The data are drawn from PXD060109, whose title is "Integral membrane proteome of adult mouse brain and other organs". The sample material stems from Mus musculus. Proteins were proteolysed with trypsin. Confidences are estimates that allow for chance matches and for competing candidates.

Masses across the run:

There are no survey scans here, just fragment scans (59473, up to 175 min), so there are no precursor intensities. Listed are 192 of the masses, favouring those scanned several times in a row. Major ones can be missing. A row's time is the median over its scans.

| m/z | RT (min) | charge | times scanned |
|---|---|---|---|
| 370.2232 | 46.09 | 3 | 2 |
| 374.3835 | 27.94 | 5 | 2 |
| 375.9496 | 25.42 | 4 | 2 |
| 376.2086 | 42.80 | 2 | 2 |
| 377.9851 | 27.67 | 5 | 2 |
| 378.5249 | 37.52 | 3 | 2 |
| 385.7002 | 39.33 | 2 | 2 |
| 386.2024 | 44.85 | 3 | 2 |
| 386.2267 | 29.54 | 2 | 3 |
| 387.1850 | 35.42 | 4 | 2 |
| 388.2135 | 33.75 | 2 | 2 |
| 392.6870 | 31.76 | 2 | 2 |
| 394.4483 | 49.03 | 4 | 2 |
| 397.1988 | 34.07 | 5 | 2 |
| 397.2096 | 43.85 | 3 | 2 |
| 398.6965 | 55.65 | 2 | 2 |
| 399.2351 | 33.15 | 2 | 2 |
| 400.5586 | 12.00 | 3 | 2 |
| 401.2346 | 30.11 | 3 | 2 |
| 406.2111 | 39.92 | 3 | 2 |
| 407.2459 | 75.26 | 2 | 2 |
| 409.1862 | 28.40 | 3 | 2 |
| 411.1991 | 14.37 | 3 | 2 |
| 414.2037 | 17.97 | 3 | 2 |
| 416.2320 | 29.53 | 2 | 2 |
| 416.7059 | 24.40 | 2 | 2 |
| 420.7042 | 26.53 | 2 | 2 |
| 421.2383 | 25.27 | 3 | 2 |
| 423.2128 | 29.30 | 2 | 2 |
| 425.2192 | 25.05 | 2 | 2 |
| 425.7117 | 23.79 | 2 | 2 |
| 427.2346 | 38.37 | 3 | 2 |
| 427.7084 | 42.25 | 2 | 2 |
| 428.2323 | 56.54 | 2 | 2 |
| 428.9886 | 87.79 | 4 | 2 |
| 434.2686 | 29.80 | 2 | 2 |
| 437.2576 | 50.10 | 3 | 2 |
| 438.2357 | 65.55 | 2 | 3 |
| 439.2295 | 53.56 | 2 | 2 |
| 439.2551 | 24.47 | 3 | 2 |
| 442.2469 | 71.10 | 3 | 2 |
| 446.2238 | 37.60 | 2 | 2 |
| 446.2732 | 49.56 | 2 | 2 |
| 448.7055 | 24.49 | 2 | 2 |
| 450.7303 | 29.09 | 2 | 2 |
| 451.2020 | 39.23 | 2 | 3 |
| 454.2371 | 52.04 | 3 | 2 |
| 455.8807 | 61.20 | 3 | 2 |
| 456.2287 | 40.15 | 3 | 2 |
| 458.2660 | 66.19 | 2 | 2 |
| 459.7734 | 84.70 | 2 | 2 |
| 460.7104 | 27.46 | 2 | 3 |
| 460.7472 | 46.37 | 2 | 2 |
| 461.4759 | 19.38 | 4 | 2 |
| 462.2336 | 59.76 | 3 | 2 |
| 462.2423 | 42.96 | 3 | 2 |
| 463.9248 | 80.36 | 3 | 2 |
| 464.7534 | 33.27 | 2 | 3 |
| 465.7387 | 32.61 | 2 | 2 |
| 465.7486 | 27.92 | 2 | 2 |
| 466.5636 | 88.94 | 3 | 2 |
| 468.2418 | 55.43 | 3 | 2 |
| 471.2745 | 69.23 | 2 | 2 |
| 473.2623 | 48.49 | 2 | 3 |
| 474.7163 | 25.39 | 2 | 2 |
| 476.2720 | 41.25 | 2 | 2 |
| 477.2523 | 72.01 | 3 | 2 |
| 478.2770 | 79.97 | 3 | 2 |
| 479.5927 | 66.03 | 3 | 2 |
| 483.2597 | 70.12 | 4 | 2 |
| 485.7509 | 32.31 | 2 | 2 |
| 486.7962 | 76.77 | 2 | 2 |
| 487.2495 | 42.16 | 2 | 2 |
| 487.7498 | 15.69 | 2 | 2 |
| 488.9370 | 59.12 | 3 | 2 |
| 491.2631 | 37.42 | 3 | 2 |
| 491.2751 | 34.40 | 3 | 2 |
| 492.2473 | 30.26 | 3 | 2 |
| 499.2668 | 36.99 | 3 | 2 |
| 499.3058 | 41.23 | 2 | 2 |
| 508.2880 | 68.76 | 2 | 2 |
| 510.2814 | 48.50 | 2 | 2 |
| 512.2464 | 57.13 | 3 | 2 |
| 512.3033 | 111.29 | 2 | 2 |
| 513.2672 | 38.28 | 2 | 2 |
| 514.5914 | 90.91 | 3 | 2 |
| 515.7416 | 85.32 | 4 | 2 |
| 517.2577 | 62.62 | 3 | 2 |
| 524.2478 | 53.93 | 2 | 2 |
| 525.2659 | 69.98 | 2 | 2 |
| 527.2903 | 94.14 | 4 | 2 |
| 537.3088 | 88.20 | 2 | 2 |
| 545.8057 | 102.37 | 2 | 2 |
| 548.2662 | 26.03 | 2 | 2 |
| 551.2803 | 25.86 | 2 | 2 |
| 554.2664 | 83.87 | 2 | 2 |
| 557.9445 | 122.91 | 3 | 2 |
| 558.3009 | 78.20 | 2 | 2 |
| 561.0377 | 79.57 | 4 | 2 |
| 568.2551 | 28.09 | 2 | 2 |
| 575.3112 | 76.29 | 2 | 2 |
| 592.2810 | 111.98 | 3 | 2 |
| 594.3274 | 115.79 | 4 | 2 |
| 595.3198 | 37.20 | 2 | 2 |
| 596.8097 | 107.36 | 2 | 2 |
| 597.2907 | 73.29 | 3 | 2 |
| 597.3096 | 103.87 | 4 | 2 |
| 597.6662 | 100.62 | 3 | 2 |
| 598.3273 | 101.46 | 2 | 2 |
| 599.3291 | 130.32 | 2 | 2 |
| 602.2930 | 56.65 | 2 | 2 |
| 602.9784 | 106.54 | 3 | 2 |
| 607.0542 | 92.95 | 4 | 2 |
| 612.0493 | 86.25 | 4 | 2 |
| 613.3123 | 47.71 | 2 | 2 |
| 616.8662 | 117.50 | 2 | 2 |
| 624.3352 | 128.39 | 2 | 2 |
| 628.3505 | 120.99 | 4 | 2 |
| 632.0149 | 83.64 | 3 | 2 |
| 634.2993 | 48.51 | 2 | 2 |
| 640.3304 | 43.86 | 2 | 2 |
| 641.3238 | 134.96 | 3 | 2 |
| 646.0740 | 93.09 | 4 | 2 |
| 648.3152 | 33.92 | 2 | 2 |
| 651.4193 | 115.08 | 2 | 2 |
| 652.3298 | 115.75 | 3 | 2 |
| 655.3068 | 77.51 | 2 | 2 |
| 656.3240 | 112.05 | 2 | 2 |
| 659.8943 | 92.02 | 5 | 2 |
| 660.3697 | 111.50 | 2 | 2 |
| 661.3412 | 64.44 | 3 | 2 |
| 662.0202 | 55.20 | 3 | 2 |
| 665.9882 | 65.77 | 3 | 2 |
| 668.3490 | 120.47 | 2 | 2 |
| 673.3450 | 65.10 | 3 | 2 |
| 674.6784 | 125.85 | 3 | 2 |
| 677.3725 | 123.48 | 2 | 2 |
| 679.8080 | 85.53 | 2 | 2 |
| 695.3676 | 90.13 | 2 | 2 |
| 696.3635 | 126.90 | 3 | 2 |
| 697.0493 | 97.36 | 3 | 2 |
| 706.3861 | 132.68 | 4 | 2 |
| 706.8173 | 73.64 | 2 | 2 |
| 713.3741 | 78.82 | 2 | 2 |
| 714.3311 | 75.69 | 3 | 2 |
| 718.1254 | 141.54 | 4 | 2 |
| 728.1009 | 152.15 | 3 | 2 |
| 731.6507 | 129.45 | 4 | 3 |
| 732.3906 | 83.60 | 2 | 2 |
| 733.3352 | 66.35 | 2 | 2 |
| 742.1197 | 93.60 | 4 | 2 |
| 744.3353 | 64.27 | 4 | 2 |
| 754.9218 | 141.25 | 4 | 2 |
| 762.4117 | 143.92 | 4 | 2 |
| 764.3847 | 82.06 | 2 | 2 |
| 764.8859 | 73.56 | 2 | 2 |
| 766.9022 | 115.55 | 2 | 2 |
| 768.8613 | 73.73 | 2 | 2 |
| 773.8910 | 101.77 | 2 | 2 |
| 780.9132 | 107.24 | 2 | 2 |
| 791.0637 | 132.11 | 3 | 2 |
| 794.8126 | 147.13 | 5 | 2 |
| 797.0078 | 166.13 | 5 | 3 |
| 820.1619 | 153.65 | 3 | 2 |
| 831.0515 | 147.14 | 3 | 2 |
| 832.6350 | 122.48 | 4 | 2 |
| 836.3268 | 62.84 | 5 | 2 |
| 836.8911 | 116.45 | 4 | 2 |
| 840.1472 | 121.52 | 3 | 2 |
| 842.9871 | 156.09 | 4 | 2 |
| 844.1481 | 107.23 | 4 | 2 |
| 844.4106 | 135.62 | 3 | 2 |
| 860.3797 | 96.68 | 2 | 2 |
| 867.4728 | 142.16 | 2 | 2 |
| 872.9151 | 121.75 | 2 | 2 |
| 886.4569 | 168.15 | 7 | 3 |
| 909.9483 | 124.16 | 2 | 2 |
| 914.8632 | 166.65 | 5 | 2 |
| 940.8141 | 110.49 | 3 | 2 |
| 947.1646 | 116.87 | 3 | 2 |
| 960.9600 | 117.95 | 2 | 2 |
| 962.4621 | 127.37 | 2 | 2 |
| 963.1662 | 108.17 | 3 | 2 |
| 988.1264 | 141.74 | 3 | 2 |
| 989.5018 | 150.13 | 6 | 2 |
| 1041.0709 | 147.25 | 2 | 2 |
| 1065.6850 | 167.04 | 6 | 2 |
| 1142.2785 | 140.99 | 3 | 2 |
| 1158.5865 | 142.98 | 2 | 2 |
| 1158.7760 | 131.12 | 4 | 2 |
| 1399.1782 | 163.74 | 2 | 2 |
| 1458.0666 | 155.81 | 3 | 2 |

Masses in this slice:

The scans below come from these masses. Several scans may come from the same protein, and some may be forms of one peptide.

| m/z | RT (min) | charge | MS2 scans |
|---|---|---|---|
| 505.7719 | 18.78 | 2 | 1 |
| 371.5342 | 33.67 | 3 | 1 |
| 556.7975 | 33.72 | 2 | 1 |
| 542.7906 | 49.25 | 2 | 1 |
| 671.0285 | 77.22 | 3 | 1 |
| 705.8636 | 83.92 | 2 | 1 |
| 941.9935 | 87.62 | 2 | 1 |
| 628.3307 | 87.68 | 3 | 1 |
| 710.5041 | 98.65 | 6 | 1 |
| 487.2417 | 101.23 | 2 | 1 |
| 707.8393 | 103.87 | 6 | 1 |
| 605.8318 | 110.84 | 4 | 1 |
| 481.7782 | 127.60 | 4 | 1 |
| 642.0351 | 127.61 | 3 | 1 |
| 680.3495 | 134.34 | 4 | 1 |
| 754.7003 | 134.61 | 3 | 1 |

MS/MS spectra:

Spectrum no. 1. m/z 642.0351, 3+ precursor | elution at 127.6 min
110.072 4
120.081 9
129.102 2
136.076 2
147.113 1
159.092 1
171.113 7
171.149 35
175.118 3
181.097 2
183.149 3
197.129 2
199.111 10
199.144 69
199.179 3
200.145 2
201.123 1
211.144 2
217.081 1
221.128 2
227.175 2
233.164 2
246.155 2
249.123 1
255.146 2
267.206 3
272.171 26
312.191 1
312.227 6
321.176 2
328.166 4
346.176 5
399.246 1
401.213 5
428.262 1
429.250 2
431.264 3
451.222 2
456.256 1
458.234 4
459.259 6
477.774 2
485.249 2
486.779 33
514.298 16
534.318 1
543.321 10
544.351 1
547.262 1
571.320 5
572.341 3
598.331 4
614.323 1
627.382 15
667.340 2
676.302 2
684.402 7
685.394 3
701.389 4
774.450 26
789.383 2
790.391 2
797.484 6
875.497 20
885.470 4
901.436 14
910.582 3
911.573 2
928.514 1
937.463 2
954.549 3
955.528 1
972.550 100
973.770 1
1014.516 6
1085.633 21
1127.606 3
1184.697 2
Fragment annotation:
y1+ 147.113
y3+ 321.176
y4+ 458.234
y5+ 571.320
y6+ 684.402
y7+ 797.484
y7++ 399.246
y8+ 910.582
b4+ 485.249
b5+ 598.331
b8+ 901.436
b8++ 451.222
b9+ 1014.516
b10+ 1127.606
y1-H2O+ 129.102
H immonium 110.072
Best hit: NRDVLSTDILILIHSSK
How sure: 90%
Source protein: Unconventional myosin-VIIb (Myo7b, Q99MZ6)
Likely co-fragmented peptide: VVLPTFILEPR, 2+, precursor 642.39. Ions: y1+ 175.118, b2+ 199.144, y2+ 272.171, b3+ 312.227, y3+ 401.213, y4+ 514.298, y5+ 627.382, y6+ 774.450, y7+ 875.497, y8+ 972.550, y9+ 1085.633, y10+ 1184.697

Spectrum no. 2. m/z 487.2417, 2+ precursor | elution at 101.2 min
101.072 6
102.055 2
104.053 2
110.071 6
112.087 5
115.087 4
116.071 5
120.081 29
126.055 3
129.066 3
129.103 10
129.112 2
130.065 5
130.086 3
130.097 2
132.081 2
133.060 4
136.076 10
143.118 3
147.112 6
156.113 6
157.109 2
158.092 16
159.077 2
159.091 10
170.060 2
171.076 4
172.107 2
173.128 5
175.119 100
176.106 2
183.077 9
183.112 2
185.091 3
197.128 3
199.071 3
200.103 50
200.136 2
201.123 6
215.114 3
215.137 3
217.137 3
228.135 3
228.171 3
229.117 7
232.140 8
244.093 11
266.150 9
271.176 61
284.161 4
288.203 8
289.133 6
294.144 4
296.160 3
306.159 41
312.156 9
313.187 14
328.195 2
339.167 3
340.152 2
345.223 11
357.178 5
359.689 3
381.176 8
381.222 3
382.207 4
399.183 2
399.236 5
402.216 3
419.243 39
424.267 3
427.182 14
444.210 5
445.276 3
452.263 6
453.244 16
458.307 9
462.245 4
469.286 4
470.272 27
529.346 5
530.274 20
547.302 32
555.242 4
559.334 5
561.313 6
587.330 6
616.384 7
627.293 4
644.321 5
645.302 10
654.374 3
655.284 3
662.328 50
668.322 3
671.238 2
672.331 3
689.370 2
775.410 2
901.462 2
Fragment annotation:
y1+ 175.119
y2+ 306.159
y3+ 419.243
y4+ 547.302
y5+ 662.328
y6+ 775.410
b2+ 199.071
b3+ 312.156
b4+ 427.182
b5+ 555.242
b6+ 668.322
y1-H2O+ 157.109
y1-NH3+ 158.092
y2-NH3+ 289.133
y3-NH3+ 402.216
y4-NH3+ 530.274
y5-H2O+ 644.321
y5-NH3+ 645.302
b3-H2O+ 294.144
a2+ 171.076
a3+ 284.161
internal SL-CO 173.128
internal SL-H2O 183.112
internal SL 201.123
internal LD 229.117
internal DQ 244.093
internal LDQ 357.178
internal SLDQ 444.210
Q immonium 101.072
M immonium 104.053
R-NH3 immonium 112.087
R immonium 129.112
Best hit: [Gln->pyro-Glu]-QSLDQLMR
How sure: 99%
Source protein: Unconventional myosin-VIIb (Myo7b, Q99MZ6)
Likely co-fragmented peptide: RPGLYWQVTWR, 3+, precursor 487.93. Ions: b4+ 424.267, y3+ 462.245, y4+ 561.313, b5+ 587.330, y5+ 689.370, b7+ 901.462

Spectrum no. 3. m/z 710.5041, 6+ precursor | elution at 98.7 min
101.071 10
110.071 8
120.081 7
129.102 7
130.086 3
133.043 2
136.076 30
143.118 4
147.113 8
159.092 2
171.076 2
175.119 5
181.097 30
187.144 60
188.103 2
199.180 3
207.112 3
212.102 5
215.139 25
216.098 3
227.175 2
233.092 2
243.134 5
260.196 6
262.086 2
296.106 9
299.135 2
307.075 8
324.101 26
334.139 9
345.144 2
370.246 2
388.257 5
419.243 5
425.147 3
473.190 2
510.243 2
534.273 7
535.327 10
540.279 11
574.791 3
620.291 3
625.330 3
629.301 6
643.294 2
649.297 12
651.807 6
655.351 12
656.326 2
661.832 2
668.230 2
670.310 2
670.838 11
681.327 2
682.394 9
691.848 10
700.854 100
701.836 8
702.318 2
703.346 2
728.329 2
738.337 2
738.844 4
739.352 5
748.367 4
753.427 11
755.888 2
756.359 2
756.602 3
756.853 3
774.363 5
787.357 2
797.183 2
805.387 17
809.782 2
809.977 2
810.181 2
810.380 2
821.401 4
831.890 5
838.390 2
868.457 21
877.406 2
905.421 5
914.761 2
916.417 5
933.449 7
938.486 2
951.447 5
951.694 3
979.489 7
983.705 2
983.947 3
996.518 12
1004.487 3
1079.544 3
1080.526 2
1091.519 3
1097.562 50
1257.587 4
Fragment annotation:
y1+ 175.119
y3+ 419.243
y4+ 534.273
y5+ 649.297
y6+ 748.367
y7+ 805.387
y8+ 933.449
y9+ 1004.487
y10+ 1091.519
y12++ 651.807
b2+ 215.139
y8-NH3+ 916.417
y12-NH3++ 643.294
a2+ 187.144
internal PNS 299.135
internal IEDD 473.190
Q immonium 101.071
H immonium 110.071
W immonium 159.092
Best hit: TLIEDDEGKEHWVHAEDLSTLRPM[Oxidation]HPNSAQGVDDMIR
How sure: 90%
Source protein: Unconventional myosin-VIIb (Myo7b, Q99MZ6)
Likely co-fragmented peptide: YC[Carbamidomethyl]TQDAFFQIK, 2+, precursor 710.83. Ions: y1+ 147.113, y2+ 260.196, b2+ 324.101, y3+ 388.257, b3+ 425.147, y4+ 535.327, y5+ 682.394, y6+ 753.427, y7+ 868.457, y8+ 996.518, y9+ 1097.562, y10+ 1257.587

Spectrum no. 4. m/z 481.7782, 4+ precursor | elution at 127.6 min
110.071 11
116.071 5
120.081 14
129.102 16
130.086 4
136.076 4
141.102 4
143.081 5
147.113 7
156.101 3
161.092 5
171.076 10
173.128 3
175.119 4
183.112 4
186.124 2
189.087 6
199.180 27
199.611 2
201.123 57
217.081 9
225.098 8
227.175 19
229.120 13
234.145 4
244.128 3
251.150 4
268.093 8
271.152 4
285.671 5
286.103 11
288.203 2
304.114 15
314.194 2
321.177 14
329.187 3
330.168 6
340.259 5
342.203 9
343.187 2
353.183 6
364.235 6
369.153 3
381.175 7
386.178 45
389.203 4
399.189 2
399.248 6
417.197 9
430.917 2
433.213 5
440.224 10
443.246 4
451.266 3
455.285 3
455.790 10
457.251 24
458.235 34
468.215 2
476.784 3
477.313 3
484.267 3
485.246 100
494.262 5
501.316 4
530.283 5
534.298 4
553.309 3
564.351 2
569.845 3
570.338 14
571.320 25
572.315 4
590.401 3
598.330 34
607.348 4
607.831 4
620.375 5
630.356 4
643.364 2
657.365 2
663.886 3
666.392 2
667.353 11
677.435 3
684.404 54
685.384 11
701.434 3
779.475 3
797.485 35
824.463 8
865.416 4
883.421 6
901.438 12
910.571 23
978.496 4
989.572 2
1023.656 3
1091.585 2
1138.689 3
Same neutral mass as scan 1, at another charge and at about the same time. Recurring here: scan 1's y1+, y3+, y4+, y5+, y6+, y7+, y7++ and y8+.
Fragment annotation:
y1+ 147.113
y2+ 234.145
y3+ 321.177
y3++ 161.092
y4+ 458.235
y5+ 571.320
y6+ 684.404
y7+ 797.485
y7++ 399.248
y8+ 910.571
y8++ 455.790
y9+ 1023.656
y10+ 1138.689
y10++ 569.845
y11++ 620.375
y12++ 663.886
b2+ 271.152
b3+ 386.178
b4+ 485.246
b5+ 598.330
b6++ 343.187
b8+ 901.438
y1-H2O+ 129.102
y1-NH3+ 130.086
y4-H2O+ 440.224
y5-H2O+ 553.309
y6-H2O+ 666.392
y7-H2O+ 779.475
b3-NH3+ 369.153
b4-NH3+ 468.215
b6-H2O+ 667.353
b8-H2O+ 883.421
a4+ 457.251
a5+ 570.338
internal ST-H2O 171.076
internal LS-CO 173.128
internal LS-H2O 183.112
internal ST 189.087
internal IL-CO 199.180
internal LS 201.123
internal TD 217.081
internal HS 225.098
internal IL 227.175
internal DI 229.120
internal IH 251.150
internal STD-H2O 286.103
internal STD 304.114
internal TDI 330.168
internal ILI 340.259
internal DIL 342.203
internal LIH 364.235
internal LSTD 417.197
internal TDIL 443.246
internal LIHS 451.266
internal DILI 455.285
H immonium 110.071
Best hit: NRDVLSTDILILIHSSK
How sure: 99%
Source protein: Unconventional myosin-VIIb (Myo7b, Q99MZ6)

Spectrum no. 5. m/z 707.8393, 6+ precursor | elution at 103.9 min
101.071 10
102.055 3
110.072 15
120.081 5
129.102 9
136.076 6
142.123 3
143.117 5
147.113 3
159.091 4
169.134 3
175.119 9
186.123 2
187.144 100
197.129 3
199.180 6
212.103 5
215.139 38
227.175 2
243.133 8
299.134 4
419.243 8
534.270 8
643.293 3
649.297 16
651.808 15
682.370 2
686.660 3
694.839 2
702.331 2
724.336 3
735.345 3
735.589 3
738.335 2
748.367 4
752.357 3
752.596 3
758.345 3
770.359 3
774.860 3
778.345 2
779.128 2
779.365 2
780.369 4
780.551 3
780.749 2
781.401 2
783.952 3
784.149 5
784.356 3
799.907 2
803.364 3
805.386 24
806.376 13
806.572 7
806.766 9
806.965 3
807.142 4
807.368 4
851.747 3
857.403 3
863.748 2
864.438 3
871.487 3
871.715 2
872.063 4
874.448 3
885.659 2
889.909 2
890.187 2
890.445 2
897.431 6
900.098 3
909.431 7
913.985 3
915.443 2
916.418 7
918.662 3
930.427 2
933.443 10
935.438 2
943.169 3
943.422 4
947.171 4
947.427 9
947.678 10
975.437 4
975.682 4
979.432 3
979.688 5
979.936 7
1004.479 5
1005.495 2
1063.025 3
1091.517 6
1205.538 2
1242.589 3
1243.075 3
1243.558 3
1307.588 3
Compared with scan 3, the neutral mass is about 15.99 Da lighter. Recurring here: scan 3's y4+, y5+, y6+, y7+, y8+, y9+, y10+ and y12++.
Fragment annotation:
y1+ 175.119
y3+ 419.243
y4+ 534.270
y5+ 649.297
y6+ 748.367
y7+ 805.386
y8+ 933.443
y9+ 1004.479
y10+ 1091.517
y12++ 651.808
y19++ 1063.025
y23+++ 851.747
y24+++ 897.431
b2+ 215.139
y8-H2O+ 915.443
y8-NH3+ 916.418
y12-NH3++ 643.293
b2-H2O+ 197.129
a2+ 187.144
internal GK 186.123
internal LI-CO 199.180
internal PN 212.103
internal LI 227.175
internal IE 243.133
internal PNS 299.134
Q immonium 101.071
E immonium 102.055
H immonium 110.072
W immonium 159.091
Best hit: TLIEDDEGKEHWVHAEDLSTLRPMHPNSAQGVDDMIR
How sure: 90%
Source protein: Unconventional myosin-VIIb (Myo7b, Q99MZ6)

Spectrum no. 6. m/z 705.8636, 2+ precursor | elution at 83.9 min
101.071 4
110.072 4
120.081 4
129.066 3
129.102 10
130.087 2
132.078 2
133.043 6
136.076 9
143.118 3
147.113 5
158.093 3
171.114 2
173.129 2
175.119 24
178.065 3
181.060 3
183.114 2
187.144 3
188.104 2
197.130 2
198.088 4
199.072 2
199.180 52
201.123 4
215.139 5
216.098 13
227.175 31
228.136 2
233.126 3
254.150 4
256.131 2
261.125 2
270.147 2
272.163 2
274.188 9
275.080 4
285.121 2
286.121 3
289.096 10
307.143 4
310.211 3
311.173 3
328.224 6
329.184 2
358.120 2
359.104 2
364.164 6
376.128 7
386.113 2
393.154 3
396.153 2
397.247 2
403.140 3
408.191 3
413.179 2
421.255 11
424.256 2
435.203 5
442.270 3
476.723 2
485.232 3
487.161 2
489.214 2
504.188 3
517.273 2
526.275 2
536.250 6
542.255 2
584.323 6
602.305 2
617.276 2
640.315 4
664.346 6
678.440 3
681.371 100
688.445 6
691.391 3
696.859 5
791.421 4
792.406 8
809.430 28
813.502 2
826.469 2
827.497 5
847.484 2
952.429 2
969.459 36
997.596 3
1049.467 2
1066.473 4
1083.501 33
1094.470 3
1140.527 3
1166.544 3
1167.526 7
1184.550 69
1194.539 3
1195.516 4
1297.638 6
Fragment annotation:
y1+ 175.119
y2+ 274.188
y3+ 421.255
y4+ 584.323
y5+ 681.371
y6+ 809.430
y7+ 969.459
y7++ 485.232
y8+ 1083.501
y8++ 542.255
y9+ 1184.550
y10+ 1297.638
b2+ 227.175
b3+ 328.224
b4+ 442.270
y1-NH3+ 158.093
y5-NH3+ 664.346
y6-NH3+ 792.406
y7-NH3+ 952.429
y7-NH3++ 476.723
y8-NH3+ 1066.473
y9-H2O+ 1166.544
y9-NH3+ 1167.526
y10-H2O++ 640.315
b3-H2O+ 310.211
b4-H2O+ 424.256
a2+ 199.180
precursor-H2O++ 696.859
internal LT-CO 187.144
internal TN-CO 188.104
internal LT-H2O 197.130
internal TN-H2O 198.088
internal LT 215.139
internal TN 216.098
internal PY 261.125
internal NC[Carbamidomethyl] 275.080
internal C[Carbamidomethyl]Q 289.096
internal LTN-H2O 311.173
internal LTN 329.184
internal TNC[Carbamidomethyl]-H2O 358.120
internal TNC[Carbamidomethyl] 376.128
internal NC[Carbamidomethyl]Q 403.140
internal PYF 408.191
internal LTNC[Carbamidomethyl] 489.214
internal TNC[Carbamidomethyl]Q 504.188
internal QPYF 536.250
Q immonium 101.071
F immonium 120.081
C(cam) immonium 133.043
Y immonium 136.076
Best hit: ILTNC[Carbamidomethyl]QPYFVR
How sure: 99%
Source protein: Unconventional myosin-VIIb (Myo7b, Q99MZ6)

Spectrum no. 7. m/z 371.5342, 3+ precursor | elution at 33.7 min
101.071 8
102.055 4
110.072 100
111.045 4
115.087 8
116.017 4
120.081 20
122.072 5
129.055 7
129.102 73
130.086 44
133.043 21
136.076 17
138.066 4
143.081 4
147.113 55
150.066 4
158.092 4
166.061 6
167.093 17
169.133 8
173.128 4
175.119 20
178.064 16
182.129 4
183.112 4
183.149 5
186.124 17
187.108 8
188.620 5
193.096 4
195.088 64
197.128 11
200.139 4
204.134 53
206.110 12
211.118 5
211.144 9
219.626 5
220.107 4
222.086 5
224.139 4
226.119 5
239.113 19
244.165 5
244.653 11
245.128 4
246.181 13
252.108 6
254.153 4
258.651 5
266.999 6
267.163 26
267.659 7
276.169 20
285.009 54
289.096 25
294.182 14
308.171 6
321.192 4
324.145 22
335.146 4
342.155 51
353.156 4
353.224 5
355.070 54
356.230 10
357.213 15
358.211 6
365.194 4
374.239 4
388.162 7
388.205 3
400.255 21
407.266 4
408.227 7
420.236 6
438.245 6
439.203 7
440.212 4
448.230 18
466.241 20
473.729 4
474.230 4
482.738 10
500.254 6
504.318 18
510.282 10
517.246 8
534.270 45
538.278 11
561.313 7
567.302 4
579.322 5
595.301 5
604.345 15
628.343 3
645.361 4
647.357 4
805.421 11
Fragment annotation:
y1+ 147.113
y2+ 246.181
y3+ 374.239
y4+ 534.270
y5+ 647.357
y7+ 805.421
y9++ 500.254
b3+ 308.171
b4+ 365.194
b5+ 466.241
b6+ 579.322
y1-H2O+ 129.102
y1-NH3+ 130.086
y3-H2O+ 356.230
y3-NH3+ 357.213
y4-NH3+ 517.246
b5-H2O+ 448.230
b6-H2O+ 561.313
a5+ 438.245
internal GHG 252.108
internal GHGT 353.156
internal C[Carbamidomethyl]QV 388.162
Q immonium 101.071
H immonium 110.072
C(cam) immonium 133.043
Best hit: LGHGTIC[Carbamidomethyl]QVK
How sure: 99%
Source protein: Unconventional myosin-VIIb (Myo7b, Q99MZ6)
Likely co-fragmented peptide: HGFPVGK, 2+, precursor 371.21. Ions: b2+ 195.088, y2+ 204.134, b3+ 342.155, y4+ 400.255, b5+ 538.278, b6+ 595.301, y6+ 604.345

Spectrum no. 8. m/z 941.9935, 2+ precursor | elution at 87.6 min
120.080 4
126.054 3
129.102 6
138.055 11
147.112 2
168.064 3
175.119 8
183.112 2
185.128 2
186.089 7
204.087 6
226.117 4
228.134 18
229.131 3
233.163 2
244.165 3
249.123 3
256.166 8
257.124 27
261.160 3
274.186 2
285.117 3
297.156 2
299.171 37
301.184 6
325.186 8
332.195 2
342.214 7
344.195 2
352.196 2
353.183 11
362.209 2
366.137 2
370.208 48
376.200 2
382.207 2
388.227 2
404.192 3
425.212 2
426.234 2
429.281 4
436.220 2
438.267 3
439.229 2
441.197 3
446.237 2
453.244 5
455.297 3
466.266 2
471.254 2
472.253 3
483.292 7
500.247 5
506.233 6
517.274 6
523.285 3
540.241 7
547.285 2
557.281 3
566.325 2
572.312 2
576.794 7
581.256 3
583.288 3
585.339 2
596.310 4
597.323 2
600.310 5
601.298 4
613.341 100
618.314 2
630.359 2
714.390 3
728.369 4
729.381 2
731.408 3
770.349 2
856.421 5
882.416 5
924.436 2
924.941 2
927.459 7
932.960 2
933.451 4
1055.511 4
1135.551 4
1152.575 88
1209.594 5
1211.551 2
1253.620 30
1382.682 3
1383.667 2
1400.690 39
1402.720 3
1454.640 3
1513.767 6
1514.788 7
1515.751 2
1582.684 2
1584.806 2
Fragment annotation:
y1+ 175.119
y2+ 274.186
y3+ 388.227
y5+ 613.341
y6+ 728.369
y7+ 856.421
y8+ 927.459
y9+ 1055.511
y10+ 1152.575
y10++ 576.794
y11+ 1253.620
y12+ 1400.690
y13+ 1513.767
y14+ 1584.806
b2+ 228.134
b3+ 299.171
b4+ 370.208
b5+ 483.292
b6+ 630.359
b7+ 731.408
y5-NH3+ 596.310
y10-NH3+ 1135.551
y11-H2O++ 618.314
y12-H2O+ 1382.682
y12-NH3+ 1383.667
b4-H2O+ 352.196
b4-NH3+ 353.183
b5-NH3+ 466.266
a4+ 342.214
a5+ 455.297
internal AI 185.128
internal PQ 226.117
internal IF-CO 233.163
internal FT 249.123
internal AAI 256.166
internal NAA 257.124
internal IF 261.160
internal PQA 297.156
internal AIF 332.195
internal IFT-H2O 344.195
internal IFT 362.209
internal PQAQ 425.212
internal PQNV 439.229
internal PQAQD 540.241
F immonium 120.080
Best hit: INAAIFTPQAQDPQNVR
How sure: 99%
Source protein: Unconventional myosin-VIIb (Myo7b, Q99MZ6)

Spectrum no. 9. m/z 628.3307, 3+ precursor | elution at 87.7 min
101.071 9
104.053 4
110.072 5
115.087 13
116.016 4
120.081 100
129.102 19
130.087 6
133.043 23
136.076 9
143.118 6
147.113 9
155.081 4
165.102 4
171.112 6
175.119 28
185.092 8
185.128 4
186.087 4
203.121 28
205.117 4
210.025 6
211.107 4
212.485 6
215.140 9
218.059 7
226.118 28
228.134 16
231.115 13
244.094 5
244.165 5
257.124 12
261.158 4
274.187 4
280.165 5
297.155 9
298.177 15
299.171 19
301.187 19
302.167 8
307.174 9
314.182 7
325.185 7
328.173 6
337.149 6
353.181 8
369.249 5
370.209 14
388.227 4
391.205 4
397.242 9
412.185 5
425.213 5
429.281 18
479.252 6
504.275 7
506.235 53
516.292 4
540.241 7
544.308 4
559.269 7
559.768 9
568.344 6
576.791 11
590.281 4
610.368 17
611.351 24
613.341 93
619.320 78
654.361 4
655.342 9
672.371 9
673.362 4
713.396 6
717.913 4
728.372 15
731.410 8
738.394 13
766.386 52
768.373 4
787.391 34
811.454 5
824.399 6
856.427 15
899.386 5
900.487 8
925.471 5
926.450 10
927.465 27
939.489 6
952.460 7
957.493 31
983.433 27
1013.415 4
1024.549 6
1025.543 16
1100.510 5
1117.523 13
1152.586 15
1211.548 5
The same neutral mass as scan 8, in a different charge state and at about the same time. The peaks in common include scan 8's y2+, y3+, y5+, y6+, y7+, y8+, y10+ and y10++.
Fragment annotation:
y1+ 175.119
y2+ 274.187
y3+ 388.227
y4+ 516.292
y5+ 613.341
y5++ 307.174
y6+ 728.372
y7+ 856.427
y8+ 927.465
y10+ 1152.586
y10++ 576.791
b2+ 228.134
b3+ 299.171
b4+ 370.209
b7+ 731.410
b2-NH3+ 211.107
b4-NH3+ 353.181
b7-H2O+ 713.396
b9-NH3+ 939.489
internal NAA 257.124
internal PQA 297.155
internal AQDP 412.185
internal PQAQ 425.213
internal PQAQD 540.241
Q immonium 101.071
F immonium 120.081
Best hit: INAAIFTPQAQDPQNVR
How sure: 99%
Source protein: Unconventional myosin-VIIb (Myo7b, Q99MZ6)
Likely co-fragmented peptide: RAYDLFC[Carbamidomethyl]GLDQDKGPK, 3+, precursor 628.31. Ions: y1+ 147.113, y2+ 244.165, y3+ 301.187, b3+ 391.205, y4+ 429.281, b4+ 506.235, y5+ 544.308, b5+ 619.320, y6+ 672.371, b6+ 766.386, y7+ 787.391, y9+ 957.493, b8+ 983.433, y10+ 1117.523, b10+ 1211.548

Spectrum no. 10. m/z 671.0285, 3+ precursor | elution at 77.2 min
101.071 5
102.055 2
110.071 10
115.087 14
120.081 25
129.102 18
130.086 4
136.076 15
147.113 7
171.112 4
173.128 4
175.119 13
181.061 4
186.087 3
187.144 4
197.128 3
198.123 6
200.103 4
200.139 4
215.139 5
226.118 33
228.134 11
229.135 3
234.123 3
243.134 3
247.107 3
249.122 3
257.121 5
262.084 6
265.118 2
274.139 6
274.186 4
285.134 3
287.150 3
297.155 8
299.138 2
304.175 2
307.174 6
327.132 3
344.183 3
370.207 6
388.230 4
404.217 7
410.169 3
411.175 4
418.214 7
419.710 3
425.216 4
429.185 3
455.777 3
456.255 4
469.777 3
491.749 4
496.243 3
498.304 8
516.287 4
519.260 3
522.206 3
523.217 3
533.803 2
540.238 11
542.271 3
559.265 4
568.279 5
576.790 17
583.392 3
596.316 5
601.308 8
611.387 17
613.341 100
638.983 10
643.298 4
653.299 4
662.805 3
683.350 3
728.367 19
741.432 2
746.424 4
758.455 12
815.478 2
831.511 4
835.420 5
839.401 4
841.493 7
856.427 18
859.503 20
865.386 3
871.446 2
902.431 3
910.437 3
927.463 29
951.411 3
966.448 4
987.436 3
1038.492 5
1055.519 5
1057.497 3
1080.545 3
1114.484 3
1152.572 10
Relative to scan 8, this peptide measures about 128.09 Da heavier. The peaks in common include that scan's y3+, y5+, y6+, y7+, y8+, y9+, y10+ and y10++. Moved by the same mass: that scan's b4+ to 498.304 (b5+ here), b5+ to 611.387 (b6+ here), b6+ to 758.455 (b7+ here), b7+ to 859.503 (b8+ here).
Fragment annotation:
y1+ 175.119
y2+ 274.186
y3+ 388.230
y4+ 516.287
y5+ 613.341
y5++ 307.174
y6+ 728.367
y7+ 856.427
y8+ 927.463
y9+ 1055.519
y10+ 1152.572
y10++ 576.790
b5+ 498.304
b6+ 611.387
b7+ 758.455
b8+ 859.503
y5-NH3+ 596.316
y7-NH3+ 839.401
y7-H2O++ 419.710
y8-NH3+ 910.437
y9-NH3+ 1038.492
y9-H2O++ 519.260
y10-NH3++ 568.279
b7-NH3+ 741.432
b8-H2O+ 841.493
b9-H2O++ 469.777
b10-H2O++ 533.803
a6+ 583.392
a8+ 831.511
internal NA 186.087
internal PQ-CO 198.123
internal QA 200.103
internal IN-CO 200.139
internal PQ 226.118
internal IN 228.134
internal FT 249.122
internal NAA 257.121
internal PQA 297.155
internal INAA 370.207
internal PQAQ 425.216
internal PQAQD 540.238
Q immonium 101.071
F immonium 120.081
Best hit: KINAAIFTPQAQDPQNVR
How sure: 99%
Source protein: Unconventional myosin-VIIb (Myo7b, Q99MZ6)

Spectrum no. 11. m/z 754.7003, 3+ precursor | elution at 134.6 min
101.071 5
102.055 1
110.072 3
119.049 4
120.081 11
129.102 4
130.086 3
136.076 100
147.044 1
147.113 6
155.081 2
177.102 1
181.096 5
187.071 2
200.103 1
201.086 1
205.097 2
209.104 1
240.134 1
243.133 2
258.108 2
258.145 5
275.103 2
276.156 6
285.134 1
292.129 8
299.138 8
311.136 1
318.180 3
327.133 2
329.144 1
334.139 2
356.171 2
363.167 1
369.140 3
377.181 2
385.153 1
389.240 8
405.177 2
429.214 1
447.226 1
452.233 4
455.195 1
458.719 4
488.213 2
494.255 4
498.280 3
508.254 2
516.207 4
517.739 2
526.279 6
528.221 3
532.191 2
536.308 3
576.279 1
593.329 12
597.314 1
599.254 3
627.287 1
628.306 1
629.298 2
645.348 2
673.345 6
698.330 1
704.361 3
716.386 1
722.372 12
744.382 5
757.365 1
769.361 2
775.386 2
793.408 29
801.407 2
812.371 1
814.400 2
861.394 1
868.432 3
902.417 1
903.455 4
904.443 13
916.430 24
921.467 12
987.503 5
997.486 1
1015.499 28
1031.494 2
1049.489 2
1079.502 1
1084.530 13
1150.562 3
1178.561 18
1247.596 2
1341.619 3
Fragment annotation:
y1+ 147.113
y2+ 276.156
y3+ 389.240
y4+ 536.308
y5+ 593.329
y6+ 722.372
y7+ 793.408
y8+ 921.467
y9+ 1084.530
y10+ 1247.596
b2+ 205.097
b3+ 318.180
b5+ 526.279
b6+ 673.345
b7+ 744.382
b8+ 801.407
b9+ 916.430
b9++ 458.719
b10+ 1015.499
b10++ 508.254
b11+ 1178.561
b12+ 1341.619
y1-H2O+ 129.102
y1-NH3+ 130.086
y2-H2O+ 258.145
y6-H2O+ 704.361
y8-H2O+ 903.455
y8-NH3+ 904.443
y8-H2O++ 452.233
b10-H2O+ 997.486
b19-H2O++ 1049.489
a2+ 177.102
a5+ 498.280
a6+ 645.348
a7+ 716.386
a10+ 987.503
a11+ 1150.562
internal EG 187.071
internal QA 200.103
internal AE 201.086
internal AH 209.104
internal LE 243.133
internal AEG 258.108
internal HF 285.134
internal YQ 292.129
internal YY-CO 299.138
internal QAE-H2O 311.136
internal YY 327.133
internal QAE 329.144
internal EGF 334.139
internal AHF 356.171
internal YQA 363.167
internal AEGF 405.177
internal EGFL 447.226
internal YYQ 455.195
Q immonium 101.071
E immonium 102.055
H immonium 110.072
F immonium 120.081
Y immonium 136.076
Best hit: FGIAHFAGDVYYQAEGFLEK
How sure: 99%
Source protein: Unconventional myosin-VIIb (Myo7b, Q99MZ6)

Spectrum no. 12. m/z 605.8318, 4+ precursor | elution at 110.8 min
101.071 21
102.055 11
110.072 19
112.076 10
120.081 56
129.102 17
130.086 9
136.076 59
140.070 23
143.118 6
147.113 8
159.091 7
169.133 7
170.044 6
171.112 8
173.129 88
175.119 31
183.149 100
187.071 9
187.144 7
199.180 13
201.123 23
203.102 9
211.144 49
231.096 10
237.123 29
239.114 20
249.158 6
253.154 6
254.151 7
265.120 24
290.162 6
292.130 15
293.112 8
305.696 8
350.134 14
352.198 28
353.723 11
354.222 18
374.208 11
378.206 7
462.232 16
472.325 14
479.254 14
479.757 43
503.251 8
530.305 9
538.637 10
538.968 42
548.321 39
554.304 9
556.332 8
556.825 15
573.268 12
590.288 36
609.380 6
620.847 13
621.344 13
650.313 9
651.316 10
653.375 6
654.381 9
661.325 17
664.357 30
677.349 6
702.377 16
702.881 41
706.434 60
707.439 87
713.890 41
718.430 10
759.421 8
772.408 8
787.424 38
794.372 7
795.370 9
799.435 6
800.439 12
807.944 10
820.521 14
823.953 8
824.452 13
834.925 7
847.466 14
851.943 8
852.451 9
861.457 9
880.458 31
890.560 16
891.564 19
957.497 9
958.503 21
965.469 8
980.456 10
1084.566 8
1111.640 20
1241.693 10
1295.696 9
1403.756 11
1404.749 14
Fragment annotation:
y1+ 175.119
y4+ 462.232
y5+ 590.288
y6+ 661.325
y10+ 1084.566
y11++ 620.847
y12++ 664.357
y13++ 713.890
y14++ 787.424
y15++ 851.943
y16++ 880.458
b2+ 239.114
b3+ 352.198
b5+ 548.321
b7+ 718.430
b8+ 847.466
b15++ 823.953
y5-NH3+ 573.268
b5-H2O+ 530.305
Q immonium 101.071
E immonium 102.055
H immonium 110.072
F immonium 120.081
y11++ M+1 621.344
b15++ M+1 824.452
y15++ M+1 852.451
Best hit: HTIPVLGEFVSRPVNIAQATDR
How sure: 99%
Source protein: Unconventional myosin-VIIb (Myo7b, Q99MZ6)

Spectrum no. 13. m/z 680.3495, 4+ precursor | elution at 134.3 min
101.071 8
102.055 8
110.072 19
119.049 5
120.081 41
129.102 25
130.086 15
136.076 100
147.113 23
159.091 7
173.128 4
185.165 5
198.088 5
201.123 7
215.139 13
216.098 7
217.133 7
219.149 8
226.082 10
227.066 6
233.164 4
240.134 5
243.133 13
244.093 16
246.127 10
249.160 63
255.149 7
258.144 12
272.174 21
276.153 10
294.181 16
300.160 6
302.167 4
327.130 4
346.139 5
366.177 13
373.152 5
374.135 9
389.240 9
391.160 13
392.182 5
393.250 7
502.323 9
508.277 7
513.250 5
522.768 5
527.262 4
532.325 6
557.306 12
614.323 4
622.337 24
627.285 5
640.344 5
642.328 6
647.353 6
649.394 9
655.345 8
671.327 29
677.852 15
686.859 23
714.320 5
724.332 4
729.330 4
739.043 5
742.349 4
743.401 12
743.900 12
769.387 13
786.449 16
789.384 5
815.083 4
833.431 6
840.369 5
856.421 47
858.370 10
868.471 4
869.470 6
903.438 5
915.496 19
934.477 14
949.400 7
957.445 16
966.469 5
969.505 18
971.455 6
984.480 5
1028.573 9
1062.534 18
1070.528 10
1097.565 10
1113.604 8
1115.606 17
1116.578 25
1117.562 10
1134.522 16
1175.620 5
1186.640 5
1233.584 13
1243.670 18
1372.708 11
Fragment annotation:
y1+ 147.113
y2+ 276.153
y3+ 389.240
y4+ 502.323
y5+ 649.394
y6+ 786.449
y7+ 915.496
y8+ 1028.573
y9+ 1115.606
y10+ 1186.640
y11+ 1243.670
y11++ 622.337
y12+ 1372.708
y12++ 686.859
y13++ 743.401
b3+ 392.182
b5+ 642.328
b6+ 789.384
b7+ 903.438
b10+ 1134.522
b11+ 1233.584
b22+++ 815.083
y1-H2O+ 129.102
y1-NH3+ 130.086
y2-H2O+ 258.144
y12-H2O++ 677.852
a2+ 249.160
internal SI-CO 173.128
internal GAS-H2O 198.088
internal SI 201.123
internal IE-CO 215.139
internal GAS 216.098
internal IE 243.133
internal DIH 366.177
internal IEHF 527.262
E immonium 102.055
H immonium 110.072
F immonium 120.081
Y immonium 136.076
y13++ M+1 743.900
Best hit: YIDIHFNSSGVIEGASIEHFLLEK
How sure: 99%
Source protein: Unconventional myosin-VIIb (Myo7b, Q99MZ6)
Likely co-fragmented peptide: QDFLSNFDVFK, 2+, precursor 680.33. Ions: b2+ 244.093, y2+ 294.181, b3+ 391.160, y3+ 393.250, y4+ 508.277, y5+ 655.345, y6+ 769.387, y7+ 856.421, y8+ 969.505, y9+ 1116.578

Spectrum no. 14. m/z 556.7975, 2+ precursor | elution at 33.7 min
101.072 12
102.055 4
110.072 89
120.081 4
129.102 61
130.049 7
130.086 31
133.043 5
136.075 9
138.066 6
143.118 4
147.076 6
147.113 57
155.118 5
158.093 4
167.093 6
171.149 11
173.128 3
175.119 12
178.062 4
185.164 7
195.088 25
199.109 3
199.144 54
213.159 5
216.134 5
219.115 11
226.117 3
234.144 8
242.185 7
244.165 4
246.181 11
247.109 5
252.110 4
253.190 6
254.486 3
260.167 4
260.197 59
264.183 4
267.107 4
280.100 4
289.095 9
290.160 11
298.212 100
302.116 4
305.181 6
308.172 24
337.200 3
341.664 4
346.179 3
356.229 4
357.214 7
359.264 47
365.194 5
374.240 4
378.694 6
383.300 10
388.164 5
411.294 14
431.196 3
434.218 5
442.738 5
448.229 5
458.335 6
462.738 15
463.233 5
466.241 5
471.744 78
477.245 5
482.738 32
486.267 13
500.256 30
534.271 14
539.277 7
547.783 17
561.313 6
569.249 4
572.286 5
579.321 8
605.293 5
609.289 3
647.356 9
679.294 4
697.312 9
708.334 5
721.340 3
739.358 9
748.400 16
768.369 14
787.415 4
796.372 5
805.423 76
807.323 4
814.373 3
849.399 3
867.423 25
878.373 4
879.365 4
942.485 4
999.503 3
Same neutral mass as scan 7, at another charge and at about the same time. Shared peaks include scan 7's b6+, y1+, y2+, y3+, y4+, y5+, y7+ and y9++.
Fragment annotation:
y1+ 147.113
y2+ 246.181
y3+ 374.240
y4+ 534.271
y5+ 647.356
y6+ 748.400
y7+ 805.423
y8+ 942.485
y8++ 471.744
y9+ 999.503
y9++ 500.256
b3+ 308.172
b4+ 365.194
b5+ 466.241
b6+ 579.321
b7+ 739.358
y1-H2O+ 129.102
y1-NH3+ 130.086
y3-H2O+ 356.229
y3-NH3+ 357.214
y7-H2O+ 787.415
y8-H2O++ 462.738
y8-NH3++ 463.233
b3-H2O+ 290.160
b5-H2O+ 448.229
b6-H2O+ 561.313
b7-H2O+ 721.340
b8-H2O+ 849.399
a2+ 143.118
a4+ 337.200
internal GH-CO 167.093
internal GH 195.088
internal GHG 252.110
internal C[Carbamidomethyl]Q 289.095
internal C[Carbamidomethyl]QV 388.164
Q immonium 101.072
H immonium 110.072
C(cam) immonium 133.043
Best hit: LGHGTIC[Carbamidomethyl]QVK
How sure: 99%
Source protein: Unconventional myosin-VIIb (Myo7b, Q99MZ6)

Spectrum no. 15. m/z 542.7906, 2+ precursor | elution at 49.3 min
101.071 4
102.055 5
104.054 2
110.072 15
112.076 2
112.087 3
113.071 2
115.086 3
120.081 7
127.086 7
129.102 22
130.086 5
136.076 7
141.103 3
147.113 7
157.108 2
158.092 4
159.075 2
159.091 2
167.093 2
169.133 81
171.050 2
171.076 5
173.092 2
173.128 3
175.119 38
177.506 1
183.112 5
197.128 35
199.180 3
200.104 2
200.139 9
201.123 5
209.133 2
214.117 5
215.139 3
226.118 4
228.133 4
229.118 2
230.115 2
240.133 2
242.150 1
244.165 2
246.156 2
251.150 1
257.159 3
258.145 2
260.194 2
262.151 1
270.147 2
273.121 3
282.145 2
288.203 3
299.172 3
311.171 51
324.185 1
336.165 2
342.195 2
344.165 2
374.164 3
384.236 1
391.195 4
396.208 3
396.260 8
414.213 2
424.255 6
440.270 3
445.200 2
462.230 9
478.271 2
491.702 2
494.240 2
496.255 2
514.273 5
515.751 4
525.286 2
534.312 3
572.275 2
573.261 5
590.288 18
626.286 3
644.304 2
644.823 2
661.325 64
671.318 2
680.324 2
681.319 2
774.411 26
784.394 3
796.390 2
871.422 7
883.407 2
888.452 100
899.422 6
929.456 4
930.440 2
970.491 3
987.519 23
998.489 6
Against scan 12, the neutral mass is about 1335.73 Da lighter. Recurring here: scan 12's y1+, y4+, y5+ and y6+.
Fragment annotation:
y1+ 175.119
y3+ 391.195
y4+ 462.230
y5+ 590.288
y6+ 661.325
y7+ 774.411
y8+ 888.452
y9+ 987.519
b2+ 197.128
b3+ 311.171
b4+ 424.255
y1-H2O+ 157.108
y1-NH3+ 158.092
y2-NH3+ 273.121
y3-NH3+ 374.164
y4-NH3+ 445.200
y5-H2O+ 572.275
y5-NH3+ 573.261
y6-NH3+ 644.304
y8-NH3+ 871.422
y9-NH3+ 970.491
a2+ 169.133
a4+ 396.260
internal AT 173.092
internal AQ 200.104
internal NI-CO 200.139
internal VN 214.117
internal NI 228.133
internal NIA 299.172
Q immonium 101.071
R-NH3 immonium 112.087
Best hit: PVNIAQATDR
How sure: 99%
Source protein: Unconventional myosin-VIIb (Myo7b, Q99MZ6)

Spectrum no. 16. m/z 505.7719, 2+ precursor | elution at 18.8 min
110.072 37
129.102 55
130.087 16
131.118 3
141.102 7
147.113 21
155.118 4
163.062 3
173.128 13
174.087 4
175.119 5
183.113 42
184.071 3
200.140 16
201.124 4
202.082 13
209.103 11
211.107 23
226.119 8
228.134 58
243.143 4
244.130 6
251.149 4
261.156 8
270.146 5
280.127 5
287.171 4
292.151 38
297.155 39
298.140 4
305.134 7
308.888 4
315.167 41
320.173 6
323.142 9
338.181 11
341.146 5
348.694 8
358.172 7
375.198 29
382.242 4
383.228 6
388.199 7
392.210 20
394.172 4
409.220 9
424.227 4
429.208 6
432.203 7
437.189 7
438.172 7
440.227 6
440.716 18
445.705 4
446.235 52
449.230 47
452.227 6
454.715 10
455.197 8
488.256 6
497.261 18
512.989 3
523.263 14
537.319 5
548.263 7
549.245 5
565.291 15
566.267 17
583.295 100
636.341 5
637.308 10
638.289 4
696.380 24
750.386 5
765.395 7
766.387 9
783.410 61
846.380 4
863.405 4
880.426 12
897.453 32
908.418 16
Fragment annotation:
y1+ 147.113
y2+ 261.156
y3+ 375.198
y4+ 446.235
y5+ 583.295
y5++ 292.151
y6+ 696.380
y6++ 348.694
y7+ 783.410
y7++ 392.210
y8+ 897.453
y8++ 449.230
b2+ 228.134
b3+ 315.167
b6+ 636.341
b7+ 750.386
y1-H2O+ 129.102
y1-NH3+ 130.087
y2-H2O+ 243.143
y2-NH3+ 244.130
y3-NH3+ 358.172
y4-NH3+ 429.208
y5-NH3+ 566.267
y7-H2O+ 765.395
y7-NH3+ 766.387
y8-NH3+ 880.426
y8-H2O++ 440.227
y8-NH3++ 440.716
b2-NH3+ 211.107
b3-H2O+ 297.155
b3-NH3+ 298.140
a2+ 200.140
a3+ 287.171
precursor-NH3++ 497.261
internal SI-CO 173.128
internal NS-CO 174.087
internal SI-H2O 183.113
internal NS-H2O 184.071
internal SI 201.124
internal NS 202.082
internal HA 209.103
internal IH 251.149
internal SIH-H2O 320.173
internal SIH 338.181
internal SIHA 409.220
internal HANN 437.189
internal NSIH 452.227
H immonium 110.072
Best hit: LNSIHANNK
How sure: 99%
Source protein: Unconventional myosin-VIIb (Myo7b, Q99MZ6)

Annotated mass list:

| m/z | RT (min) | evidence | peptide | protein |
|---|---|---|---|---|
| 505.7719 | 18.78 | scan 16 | LNSIHANNK | Myo7b |
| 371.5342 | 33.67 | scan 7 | LGHGTIC[Carbamidomethyl]QVK | Myo7b |
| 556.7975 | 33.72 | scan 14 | LGHGTIC[Carbamidomethyl]QVK | Myo7b |
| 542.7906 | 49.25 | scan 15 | PVNIAQATDR | Myo7b |
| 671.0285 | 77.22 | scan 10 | KINAAIFTPQAQDPQNVR | Myo7b |
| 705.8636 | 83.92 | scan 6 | ILTNC[Carbamidomethyl]QPYFVR | Myo7b |
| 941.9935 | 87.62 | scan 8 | INAAIFTPQAQDPQNVR | Myo7b |
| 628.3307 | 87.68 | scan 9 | INAAIFTPQAQDPQNVR | Myo7b |
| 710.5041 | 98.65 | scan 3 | TLIEDDEGKEHWVHAEDLSTLRPM[Oxidation]HPNSAQGVDDMIR | Myo7b |
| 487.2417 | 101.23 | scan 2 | [Gln->pyro-Glu]-QSLDQLMR | Myo7b |
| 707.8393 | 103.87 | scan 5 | TLIEDDEGKEHWVHAEDLSTLRPMHPNSAQGVDDMIR | Myo7b |
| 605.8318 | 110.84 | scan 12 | HTIPVLGEFVSRPVNIAQATDR | Myo7b |
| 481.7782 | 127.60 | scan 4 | NRDVLSTDILILIHSSK | Myo7b |
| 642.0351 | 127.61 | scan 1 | NRDVLSTDILILIHSSK | Myo7b |
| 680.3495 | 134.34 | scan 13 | YIDIHFNSSGVIEGASIEHFLLEK | Myo7b |
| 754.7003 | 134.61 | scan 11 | FGIAHFAGDVYYQAEGFLEK | Myo7b |

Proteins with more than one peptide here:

- Scans 1, 2, 3, 4, 5, 6, 7, 8, 9, 10, 11, 12, 13, 14, 15 and 16: 12 peptides of Unconventional myosin-VIIb (Myo7b, Q99MZ6). These scans cover residues 36-72, 216-239, 373-394, 413-430, 528-536, 549-585, 602-611 and 635-653 of its 2113 residues.